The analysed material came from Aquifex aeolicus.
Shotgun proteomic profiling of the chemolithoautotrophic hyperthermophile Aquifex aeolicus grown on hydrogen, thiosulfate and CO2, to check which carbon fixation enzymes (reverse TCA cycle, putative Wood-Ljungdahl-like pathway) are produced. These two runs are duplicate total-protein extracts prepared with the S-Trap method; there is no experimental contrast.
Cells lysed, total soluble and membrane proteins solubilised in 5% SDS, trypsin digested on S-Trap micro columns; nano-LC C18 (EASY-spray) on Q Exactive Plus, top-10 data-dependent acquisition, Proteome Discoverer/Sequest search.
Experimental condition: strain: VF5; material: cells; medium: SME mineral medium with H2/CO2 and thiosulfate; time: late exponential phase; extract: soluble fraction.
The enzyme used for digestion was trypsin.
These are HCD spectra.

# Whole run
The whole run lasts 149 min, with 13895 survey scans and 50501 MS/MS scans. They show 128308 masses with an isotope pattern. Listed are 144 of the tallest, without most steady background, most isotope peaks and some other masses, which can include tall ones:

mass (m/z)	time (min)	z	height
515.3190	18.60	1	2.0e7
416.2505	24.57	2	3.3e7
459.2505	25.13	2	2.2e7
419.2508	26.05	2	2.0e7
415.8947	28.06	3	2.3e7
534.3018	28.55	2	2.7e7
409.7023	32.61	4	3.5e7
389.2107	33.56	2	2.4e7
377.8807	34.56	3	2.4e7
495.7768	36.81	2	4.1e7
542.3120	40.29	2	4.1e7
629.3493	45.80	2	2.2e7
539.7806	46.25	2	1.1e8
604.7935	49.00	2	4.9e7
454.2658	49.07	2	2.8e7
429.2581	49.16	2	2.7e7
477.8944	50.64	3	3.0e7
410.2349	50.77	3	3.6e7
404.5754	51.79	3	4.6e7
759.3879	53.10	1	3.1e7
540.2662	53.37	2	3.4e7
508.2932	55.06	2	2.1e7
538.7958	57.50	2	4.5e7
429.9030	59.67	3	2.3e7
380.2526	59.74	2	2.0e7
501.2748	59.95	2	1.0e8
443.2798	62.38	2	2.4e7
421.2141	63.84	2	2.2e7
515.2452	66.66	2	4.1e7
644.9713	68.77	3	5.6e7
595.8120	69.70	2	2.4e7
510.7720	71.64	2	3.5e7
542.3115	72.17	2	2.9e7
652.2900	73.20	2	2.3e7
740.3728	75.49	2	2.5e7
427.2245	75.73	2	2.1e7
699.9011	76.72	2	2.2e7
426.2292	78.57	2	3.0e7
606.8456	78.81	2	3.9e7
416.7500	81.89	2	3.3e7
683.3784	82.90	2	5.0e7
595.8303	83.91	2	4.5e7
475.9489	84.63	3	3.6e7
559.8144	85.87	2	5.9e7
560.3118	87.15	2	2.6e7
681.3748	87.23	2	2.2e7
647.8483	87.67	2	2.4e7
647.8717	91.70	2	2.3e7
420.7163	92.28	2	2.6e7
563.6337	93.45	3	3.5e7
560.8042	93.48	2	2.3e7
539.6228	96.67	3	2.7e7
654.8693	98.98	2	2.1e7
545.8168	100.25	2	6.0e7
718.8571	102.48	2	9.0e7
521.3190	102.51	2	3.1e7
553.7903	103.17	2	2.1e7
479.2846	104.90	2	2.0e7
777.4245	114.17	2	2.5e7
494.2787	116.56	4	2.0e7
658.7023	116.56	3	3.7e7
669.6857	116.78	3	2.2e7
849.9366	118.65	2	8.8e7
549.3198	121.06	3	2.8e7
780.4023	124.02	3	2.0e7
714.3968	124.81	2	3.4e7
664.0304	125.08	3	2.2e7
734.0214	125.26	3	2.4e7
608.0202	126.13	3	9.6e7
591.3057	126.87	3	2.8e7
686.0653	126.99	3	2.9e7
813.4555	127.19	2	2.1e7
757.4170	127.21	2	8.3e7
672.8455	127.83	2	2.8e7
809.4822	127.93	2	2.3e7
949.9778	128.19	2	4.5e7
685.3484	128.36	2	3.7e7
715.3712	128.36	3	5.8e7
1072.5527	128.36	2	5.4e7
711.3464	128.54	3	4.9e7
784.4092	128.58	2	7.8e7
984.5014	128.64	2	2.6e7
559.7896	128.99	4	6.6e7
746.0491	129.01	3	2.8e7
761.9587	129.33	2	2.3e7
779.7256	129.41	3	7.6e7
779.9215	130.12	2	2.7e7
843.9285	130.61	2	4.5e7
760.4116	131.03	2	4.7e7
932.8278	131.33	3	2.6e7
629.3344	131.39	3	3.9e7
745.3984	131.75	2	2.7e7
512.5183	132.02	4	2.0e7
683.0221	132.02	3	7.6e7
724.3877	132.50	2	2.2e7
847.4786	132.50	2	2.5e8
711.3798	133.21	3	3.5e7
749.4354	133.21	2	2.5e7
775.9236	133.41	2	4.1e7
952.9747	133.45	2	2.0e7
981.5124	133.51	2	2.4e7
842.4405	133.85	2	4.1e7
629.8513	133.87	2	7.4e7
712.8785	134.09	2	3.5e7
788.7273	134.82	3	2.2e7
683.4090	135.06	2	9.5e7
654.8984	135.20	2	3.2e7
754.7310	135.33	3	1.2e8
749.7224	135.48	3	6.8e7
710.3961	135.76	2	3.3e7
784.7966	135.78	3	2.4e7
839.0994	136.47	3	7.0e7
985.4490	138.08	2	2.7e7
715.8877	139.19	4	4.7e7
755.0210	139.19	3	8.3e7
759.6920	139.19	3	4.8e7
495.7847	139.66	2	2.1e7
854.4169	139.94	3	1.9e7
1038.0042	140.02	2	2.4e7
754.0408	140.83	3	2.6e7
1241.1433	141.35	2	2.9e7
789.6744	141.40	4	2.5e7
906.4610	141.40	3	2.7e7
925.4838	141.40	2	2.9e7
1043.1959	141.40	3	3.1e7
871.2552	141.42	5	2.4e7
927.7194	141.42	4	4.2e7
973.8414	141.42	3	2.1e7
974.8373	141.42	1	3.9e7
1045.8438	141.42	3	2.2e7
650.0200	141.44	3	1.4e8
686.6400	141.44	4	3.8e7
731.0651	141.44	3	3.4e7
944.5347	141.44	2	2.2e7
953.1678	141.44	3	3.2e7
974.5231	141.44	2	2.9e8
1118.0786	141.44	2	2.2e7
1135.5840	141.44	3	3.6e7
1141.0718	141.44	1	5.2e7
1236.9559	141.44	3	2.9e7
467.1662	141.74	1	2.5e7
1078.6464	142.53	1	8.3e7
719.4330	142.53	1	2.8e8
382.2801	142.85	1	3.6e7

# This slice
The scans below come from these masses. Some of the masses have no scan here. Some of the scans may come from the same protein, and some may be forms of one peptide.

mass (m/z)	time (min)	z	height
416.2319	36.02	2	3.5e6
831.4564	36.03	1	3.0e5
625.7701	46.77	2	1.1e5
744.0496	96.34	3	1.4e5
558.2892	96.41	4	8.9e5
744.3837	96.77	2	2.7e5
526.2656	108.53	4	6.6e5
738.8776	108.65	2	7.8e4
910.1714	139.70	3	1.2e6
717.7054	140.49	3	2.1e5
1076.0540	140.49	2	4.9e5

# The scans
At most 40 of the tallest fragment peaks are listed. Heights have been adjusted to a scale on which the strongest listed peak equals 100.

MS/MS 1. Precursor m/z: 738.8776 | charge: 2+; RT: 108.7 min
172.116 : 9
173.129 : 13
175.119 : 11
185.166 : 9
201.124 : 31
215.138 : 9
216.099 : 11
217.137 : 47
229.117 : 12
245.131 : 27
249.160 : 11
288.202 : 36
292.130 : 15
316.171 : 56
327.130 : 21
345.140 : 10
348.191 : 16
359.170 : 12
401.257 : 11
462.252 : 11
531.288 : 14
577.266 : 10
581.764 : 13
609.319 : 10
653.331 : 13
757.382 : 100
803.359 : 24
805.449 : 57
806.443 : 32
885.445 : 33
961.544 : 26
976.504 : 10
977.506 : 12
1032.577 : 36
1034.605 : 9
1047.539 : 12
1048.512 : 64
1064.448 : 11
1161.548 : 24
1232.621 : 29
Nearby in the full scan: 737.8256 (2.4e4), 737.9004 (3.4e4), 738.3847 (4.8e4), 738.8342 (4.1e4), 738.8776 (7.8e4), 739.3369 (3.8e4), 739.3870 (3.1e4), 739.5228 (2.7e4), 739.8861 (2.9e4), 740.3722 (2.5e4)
Sequence: MIALYQPEAGDLR [0.99]
Fragment annotation: y1 = 175.119, y2 = 288.202, y5 = 531.288, y7 = 757.382, y8 = 885.445, y9 = 1048.512, y11 = 1232.621, b2 = 245.131, b3 = 316.171, a2 = 217.137, internal-DL-CO = 201.124, internal-DL = 229.117, internal-YQ = 292.130, internal-ALY = 348.191

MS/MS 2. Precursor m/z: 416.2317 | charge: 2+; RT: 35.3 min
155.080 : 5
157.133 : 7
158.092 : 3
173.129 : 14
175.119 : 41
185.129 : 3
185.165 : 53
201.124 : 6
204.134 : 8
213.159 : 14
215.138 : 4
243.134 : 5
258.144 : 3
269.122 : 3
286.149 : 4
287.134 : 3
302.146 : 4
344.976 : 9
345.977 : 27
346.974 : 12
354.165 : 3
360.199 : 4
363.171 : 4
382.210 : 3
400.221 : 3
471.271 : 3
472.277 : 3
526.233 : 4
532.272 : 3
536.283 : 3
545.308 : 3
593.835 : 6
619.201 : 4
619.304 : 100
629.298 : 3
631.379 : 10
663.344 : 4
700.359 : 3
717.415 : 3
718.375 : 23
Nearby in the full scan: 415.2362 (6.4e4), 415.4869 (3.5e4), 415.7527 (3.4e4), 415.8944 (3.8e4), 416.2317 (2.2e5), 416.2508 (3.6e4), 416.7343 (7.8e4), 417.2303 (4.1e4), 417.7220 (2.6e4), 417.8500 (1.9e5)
Sequence: IVSDLER [0.95]
Fragment annotation: y1 = 175.119, y4 = 532.272, y5 = 619.304, y6 = 718.375, b2 = 213.159, y1-NH3 = 158.092, y2-H2O = 286.149, y2-NH3 = 287.134, y3-NH3 = 400.221, y6-H2O = 700.359, a2 = 185.165, internal-LE-CO = 215.138, internal-LE = 243.134

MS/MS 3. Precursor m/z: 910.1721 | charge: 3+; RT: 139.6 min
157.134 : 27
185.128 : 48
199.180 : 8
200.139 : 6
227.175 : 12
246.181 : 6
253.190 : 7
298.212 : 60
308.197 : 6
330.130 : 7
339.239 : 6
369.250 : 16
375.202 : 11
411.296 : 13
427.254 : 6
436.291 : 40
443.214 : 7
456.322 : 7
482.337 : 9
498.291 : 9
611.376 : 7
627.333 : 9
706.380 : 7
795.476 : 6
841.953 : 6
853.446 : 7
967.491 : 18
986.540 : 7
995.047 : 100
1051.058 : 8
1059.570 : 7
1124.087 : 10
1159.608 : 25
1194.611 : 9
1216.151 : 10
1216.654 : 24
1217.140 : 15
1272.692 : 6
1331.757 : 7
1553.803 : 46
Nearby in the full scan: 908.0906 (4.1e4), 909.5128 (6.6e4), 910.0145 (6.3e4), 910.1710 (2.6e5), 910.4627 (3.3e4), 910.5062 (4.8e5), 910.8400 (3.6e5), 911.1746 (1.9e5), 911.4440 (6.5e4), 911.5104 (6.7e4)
Sequence: AILLAEEPPLKPYVNINFMSEIVK [0.99]
Fragment annotation: y2 = 246.181, y6 = 706.380, y7 = 853.446, y8 = 967.491, y10 = 1194.611, y13 = 1553.803, y17++ = 995.047, y18++ = 1059.570, y19++ = 1124.087, y20++ = 1159.608, y21++ = 1216.151, y22++ = 1272.692, b2 = 185.128, b3 = 298.212, b4 = 411.296, b5 = 482.337, b6 = 611.376, y17-NH3++ = 986.540, y18-NH3++ = 1051.058, a2 = 157.134, internal-IL-CO = 199.180, internal-IL = 227.175, internal-PPL = 308.197, internal-AEE = 330.130, internal-PLK = 339.239, internal-INF = 375.202, internal-LLAE = 427.254, internal-PPLK = 436.291, internal-LAEE = 443.214, y21++ isotope = 1216.654

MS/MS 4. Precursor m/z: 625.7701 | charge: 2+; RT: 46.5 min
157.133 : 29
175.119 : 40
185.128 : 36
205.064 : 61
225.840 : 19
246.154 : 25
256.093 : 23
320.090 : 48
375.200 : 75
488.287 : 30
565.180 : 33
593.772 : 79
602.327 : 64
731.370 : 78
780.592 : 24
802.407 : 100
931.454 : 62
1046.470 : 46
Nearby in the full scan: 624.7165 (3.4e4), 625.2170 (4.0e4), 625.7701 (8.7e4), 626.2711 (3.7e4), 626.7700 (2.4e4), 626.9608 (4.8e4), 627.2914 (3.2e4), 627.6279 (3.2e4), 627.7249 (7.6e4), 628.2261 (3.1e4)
Sequence: M(+15.99)GDEAENIAER [0.99]
Fragment annotation: y1 = 175.119, y3 = 375.200, y4 = 488.287, y5 = 602.327, y6 = 731.370, y7 = 802.407, y8 = 931.454, y9 = 1046.470, b2 = 205.064, b3 = 320.090, b3-CH4SO = 256.093, precursor-CH4SO++ = 593.772, internal-IA-CO = 157.133, internal-IA = 185.128

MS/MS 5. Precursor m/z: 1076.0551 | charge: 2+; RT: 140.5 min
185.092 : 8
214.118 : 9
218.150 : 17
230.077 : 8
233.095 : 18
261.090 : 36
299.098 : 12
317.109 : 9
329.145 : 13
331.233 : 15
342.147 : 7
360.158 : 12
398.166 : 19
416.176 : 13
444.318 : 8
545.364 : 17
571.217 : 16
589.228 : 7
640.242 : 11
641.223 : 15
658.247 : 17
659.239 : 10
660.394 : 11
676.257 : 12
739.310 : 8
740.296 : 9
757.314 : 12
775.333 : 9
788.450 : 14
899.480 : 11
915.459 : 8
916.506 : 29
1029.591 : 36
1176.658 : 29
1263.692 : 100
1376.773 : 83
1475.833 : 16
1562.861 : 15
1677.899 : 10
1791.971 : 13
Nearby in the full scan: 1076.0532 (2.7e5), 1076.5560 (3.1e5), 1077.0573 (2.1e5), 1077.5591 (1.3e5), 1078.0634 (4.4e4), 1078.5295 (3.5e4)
Sequence: EMVNDSVISFIQQDTLLAK [0.99]
Fragment annotation: y2 = 218.150, y3 = 331.233, y4 = 444.318, y5 = 545.364, y6 = 660.394, y7 = 788.450, y8 = 916.506, y9 = 1029.591, y10 = 1176.658, y11 = 1263.692, y12 = 1376.773, y13 = 1475.833, y14 = 1562.861, y15 = 1677.899, b2 = 261.090, b3 = 360.158, b5 = 589.228, b6 = 676.257, b7 = 775.333, y8-NH3 = 899.480, b3-H2O = 342.147, b5-H2O = 571.217, b6-H2O = 658.247, b6-NH3 = 659.239, b7-H2O = 757.314, a2 = 233.095, internal-VN = 214.118, internal-ND = 230.077, internal-NDS-H2O = 299.098, internal-NDS = 317.109, internal-VND = 329.145, internal-VNDS = 416.176

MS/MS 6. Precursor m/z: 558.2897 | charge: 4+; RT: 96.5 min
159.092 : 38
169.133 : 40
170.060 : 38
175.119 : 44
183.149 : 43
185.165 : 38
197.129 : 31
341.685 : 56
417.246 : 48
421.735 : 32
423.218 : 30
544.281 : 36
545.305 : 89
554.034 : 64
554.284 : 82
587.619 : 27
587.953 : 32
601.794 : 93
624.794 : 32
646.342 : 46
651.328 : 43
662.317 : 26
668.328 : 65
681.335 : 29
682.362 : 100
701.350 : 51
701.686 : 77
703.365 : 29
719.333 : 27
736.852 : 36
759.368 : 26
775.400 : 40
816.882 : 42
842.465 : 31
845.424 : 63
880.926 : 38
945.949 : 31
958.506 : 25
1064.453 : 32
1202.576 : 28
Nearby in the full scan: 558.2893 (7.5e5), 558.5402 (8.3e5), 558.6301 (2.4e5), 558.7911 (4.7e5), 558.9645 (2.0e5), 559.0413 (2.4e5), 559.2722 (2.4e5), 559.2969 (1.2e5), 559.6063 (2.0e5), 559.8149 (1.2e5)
Sequence: KVIEKDDTVDELYHQLER [0.99]
Fragment annotation: y1 = 175.119, y3 = 417.246, y4 = 545.305, y5 = 682.362, y5++ = 341.685, y6 = 845.424, y6++ = 423.218, y7 = 958.506, y8++ = 544.281, y9 = 1202.576, y9++ = 601.794, y10++ = 651.328, y12++ = 759.368, y13++ = 816.882, y14++ = 880.926, y14+++ = 587.619, y16+++ = 668.328, y17+++ = 701.350, precursor-NH3++++ = 554.034, precursor-NH3++++ isotope = 554.284, y14+++ isotope = 587.953, y17+++ isotope = 701.686

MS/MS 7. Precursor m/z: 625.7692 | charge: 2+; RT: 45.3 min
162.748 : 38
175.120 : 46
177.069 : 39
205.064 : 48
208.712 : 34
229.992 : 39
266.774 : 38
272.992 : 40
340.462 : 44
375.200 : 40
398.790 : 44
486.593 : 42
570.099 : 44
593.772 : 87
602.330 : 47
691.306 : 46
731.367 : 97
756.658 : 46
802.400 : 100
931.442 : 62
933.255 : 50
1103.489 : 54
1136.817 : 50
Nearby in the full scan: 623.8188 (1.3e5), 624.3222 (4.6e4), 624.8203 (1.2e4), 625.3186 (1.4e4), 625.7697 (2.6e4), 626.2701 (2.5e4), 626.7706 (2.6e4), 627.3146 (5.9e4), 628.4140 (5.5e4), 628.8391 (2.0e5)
Same precursor as scan 4. Recurring here: that scan's b2, y1, y3, y5, y6, y7 and y8.
Sequence: M(+15.99)GDEAENIAER [0.99]
Fragment annotation: y1 = 175.120, y3 = 375.200, y5 = 602.330, y6 = 731.367, y7 = 802.400, y8 = 931.442, y10 = 1103.489, b2 = 205.064, a2 = 177.069, precursor-CH4SO++ = 593.772

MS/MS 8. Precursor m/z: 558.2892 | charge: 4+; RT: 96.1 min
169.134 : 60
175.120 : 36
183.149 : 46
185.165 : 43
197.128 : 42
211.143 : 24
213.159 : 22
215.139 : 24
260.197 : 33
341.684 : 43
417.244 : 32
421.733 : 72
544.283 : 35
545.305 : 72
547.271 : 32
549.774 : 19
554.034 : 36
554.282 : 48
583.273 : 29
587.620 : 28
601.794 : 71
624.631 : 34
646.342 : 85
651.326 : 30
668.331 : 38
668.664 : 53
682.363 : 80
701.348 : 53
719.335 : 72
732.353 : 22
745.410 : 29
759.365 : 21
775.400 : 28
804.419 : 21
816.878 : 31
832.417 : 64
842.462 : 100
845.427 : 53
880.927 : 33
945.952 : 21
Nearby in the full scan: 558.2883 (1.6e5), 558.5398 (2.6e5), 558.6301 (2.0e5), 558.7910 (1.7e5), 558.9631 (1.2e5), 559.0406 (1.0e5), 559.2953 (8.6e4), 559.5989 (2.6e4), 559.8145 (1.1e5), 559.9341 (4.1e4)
Same precursor as scan 6 and at about the same time. The peaks in common include that scan's y9++, y10++, y12++, y13++, y14++, y14+++, y16+++ and y17+++.
Sequence: KVIEKDDTVDELYHQLER [0.99]
Fragment annotation: y1 = 175.120, y3 = 417.244, y4 = 545.305, y5 = 682.363, y5++ = 341.684, y6 = 845.427, y8++ = 544.283, y9++ = 601.794, y10++ = 651.326, y12++ = 759.365, y13++ = 816.878, y14++ = 880.927, y14+++ = 587.620, y16+++ = 668.331, y17+++ = 701.348, b2-NH3 = 211.143, precursor-NH3++++ = 554.034, internal-VI-CO = 185.165, internal-VI = 213.159, precursor-NH3++++ isotope = 554.282, y16+++ isotope = 668.664

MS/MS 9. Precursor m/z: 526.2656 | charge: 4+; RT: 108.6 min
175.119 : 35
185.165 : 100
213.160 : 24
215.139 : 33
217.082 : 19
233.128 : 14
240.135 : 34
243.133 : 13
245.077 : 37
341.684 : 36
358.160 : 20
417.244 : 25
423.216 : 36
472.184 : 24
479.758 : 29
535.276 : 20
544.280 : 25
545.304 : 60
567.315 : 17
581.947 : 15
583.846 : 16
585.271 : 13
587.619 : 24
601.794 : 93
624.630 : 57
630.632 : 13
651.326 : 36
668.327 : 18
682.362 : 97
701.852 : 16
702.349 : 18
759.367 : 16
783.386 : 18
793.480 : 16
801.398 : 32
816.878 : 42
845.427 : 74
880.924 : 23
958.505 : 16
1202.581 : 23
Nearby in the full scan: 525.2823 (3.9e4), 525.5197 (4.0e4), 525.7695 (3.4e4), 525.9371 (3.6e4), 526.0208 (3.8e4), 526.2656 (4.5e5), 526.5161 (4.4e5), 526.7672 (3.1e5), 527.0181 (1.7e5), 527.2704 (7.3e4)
Relative to scan 8, this peptide measures about 128.09 Da lighter. Recurring here: that scan's y8++, y9++, y10++, y12++, y13++, y14++, y14+++ and y16+++.
Sequence: VIEKDDTVDELYHQLER [0.99]
Fragment annotation: y1 = 175.119, y3 = 417.244, y4 = 545.304, y5 = 682.362, y5++ = 341.684, y6 = 845.427, y6++ = 423.216, y7 = 958.505, y7++ = 479.758, y8++ = 544.280, y9 = 1202.581, y9++ = 601.794, y10++ = 651.326, y11++ = 701.852, y12++ = 759.367, y13++ = 816.878, y14++ = 880.924, y14+++ = 587.619, y15+++ = 630.632, y16+++ = 668.327, b2 = 213.160, b7 = 801.398, y8-H2O++ = 535.276, b5-H2O = 567.315, b7-H2O = 783.386, a2 = 185.165, internal-IE-CO = 215.139, internal-DT = 217.082, internal-IE = 243.133, internal-DE = 245.077, internal-DEL = 358.160, y11++ isotope = 702.349

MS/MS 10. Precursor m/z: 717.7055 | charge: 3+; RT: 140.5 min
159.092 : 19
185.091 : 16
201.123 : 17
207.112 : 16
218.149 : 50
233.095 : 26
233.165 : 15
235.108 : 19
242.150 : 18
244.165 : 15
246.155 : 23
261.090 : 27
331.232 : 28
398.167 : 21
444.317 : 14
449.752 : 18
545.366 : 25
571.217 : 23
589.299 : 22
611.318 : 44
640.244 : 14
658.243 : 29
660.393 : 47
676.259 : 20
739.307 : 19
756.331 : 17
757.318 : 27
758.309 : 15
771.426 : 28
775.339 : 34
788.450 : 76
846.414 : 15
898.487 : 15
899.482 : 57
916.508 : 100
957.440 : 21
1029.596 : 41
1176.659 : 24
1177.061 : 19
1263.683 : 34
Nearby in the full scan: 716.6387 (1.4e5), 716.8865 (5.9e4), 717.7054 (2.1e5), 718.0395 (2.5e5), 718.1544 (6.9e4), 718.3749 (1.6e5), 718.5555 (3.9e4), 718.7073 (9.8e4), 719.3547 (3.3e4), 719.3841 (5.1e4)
The same neutral mass as scan 5, at another charge and at about the same time. Recurring here: scan 5's y4, y5, y6, y7, y8, y9, y10 and y11.
Sequence: EMVNDSVISFIQQDTLLAK [0.99]
Fragment annotation: y2 = 218.149, y3 = 331.232, y4 = 444.317, y5 = 545.366, y6 = 660.393, y7 = 788.450, y8 = 916.508, y9 = 1029.596, y10 = 1176.659, y11 = 1263.683, b2 = 261.090, b6 = 676.259, y2-NH3 = 201.123, y7-NH3 = 771.426, y8-NH3 = 899.482, y8-H2O++ = 449.752, b5-H2O = 571.217, b6-H2O = 658.243, b7-H2O = 757.318, b9-H2O = 957.440, a2 = 233.095, internal-SF-CO = 207.112, internal-SF = 235.108, internal-IQ = 242.150

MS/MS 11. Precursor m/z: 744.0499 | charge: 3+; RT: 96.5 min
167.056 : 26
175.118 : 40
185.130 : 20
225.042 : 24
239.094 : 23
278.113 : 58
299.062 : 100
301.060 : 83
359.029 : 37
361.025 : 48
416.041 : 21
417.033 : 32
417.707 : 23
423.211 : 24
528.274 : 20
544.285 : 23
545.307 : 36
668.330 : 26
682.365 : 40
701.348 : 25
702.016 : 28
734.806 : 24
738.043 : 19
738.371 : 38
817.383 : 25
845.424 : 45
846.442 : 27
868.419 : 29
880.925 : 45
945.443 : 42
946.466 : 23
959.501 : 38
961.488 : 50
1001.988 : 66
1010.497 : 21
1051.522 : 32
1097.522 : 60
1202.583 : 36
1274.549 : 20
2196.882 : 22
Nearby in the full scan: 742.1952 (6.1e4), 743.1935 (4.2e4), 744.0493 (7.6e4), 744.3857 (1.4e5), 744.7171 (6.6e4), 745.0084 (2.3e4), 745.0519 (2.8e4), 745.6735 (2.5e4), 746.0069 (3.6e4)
The same neutral mass as scan 8, at another charge and at about the same time. Shared peaks include that scan's y1, y4, y5, y6, y8++, y14++, y16+++ and y17+++.
Sequence: KVIEKDDTVDELYHQLER [0.99]
Fragment annotation: y1 = 175.118, y4 = 545.307, y5 = 682.365, y6 = 845.424, y6++ = 423.211, y8++ = 544.285, y9 = 1202.583, y14++ = 880.925, y15++ = 945.443, y16++ = 1001.988, y16+++ = 668.330, y17++ = 1051.522, y17+++ = 701.348, y4-NH3 = 528.274, precursor-H2O+++ = 738.043, precursor-NH3+++ = 738.371

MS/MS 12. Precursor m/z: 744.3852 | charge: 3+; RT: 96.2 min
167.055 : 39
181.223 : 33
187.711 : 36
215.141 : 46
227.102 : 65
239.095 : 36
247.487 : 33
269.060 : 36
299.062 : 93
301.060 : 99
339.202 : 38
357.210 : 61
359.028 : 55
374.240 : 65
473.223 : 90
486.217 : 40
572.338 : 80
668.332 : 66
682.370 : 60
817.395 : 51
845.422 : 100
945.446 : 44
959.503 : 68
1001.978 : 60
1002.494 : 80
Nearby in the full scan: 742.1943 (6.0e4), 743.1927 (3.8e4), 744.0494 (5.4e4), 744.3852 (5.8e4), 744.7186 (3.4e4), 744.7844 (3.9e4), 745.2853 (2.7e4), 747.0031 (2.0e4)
Sequence: KVIEKDDTVDELYHQLER at M+1 [0.70]
Fragment annotation: y5 = 682.370, y6 = 845.422, y15++ = 945.446, y16++ = 1001.978, b6++ = 357.210

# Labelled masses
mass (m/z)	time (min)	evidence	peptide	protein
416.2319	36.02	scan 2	IVSDLER	phoU
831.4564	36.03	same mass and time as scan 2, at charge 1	IVSDLER	phoU
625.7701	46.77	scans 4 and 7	M(+15.99)GDEAENIAER	phoU
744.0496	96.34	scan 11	KVIEKDDTVDELYHQLER	phoU
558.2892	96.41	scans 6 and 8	KVIEKDDTVDELYHQLER	phoU
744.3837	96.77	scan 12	KVIEKDDTVDELYHQLER at M+1 (uncertain)	phoU, if the peptide is right
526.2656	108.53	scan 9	VIEKDDTVDELYHQLER	phoU
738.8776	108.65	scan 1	MIALYQPEAGDLR	phoU
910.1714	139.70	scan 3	AILLAEEPPLKPYVNINFMSEIVK	phoU
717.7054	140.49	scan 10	EMVNDSVISFIQQDTLLAK	phoU
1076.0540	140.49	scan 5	EMVNDSVISFIQQDTLLAK	phoU

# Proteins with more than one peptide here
- Scans 1, 2, 3, 4, 5, 6, 7, 8, 9, 10 and 11: 7 peptides of Phosphate-specific transport system accessory protein PhoU homolog (phoU, O67053). These scans cover residues 64-76 and 84-162 of its 221 residues. Scan 12 may belong here too.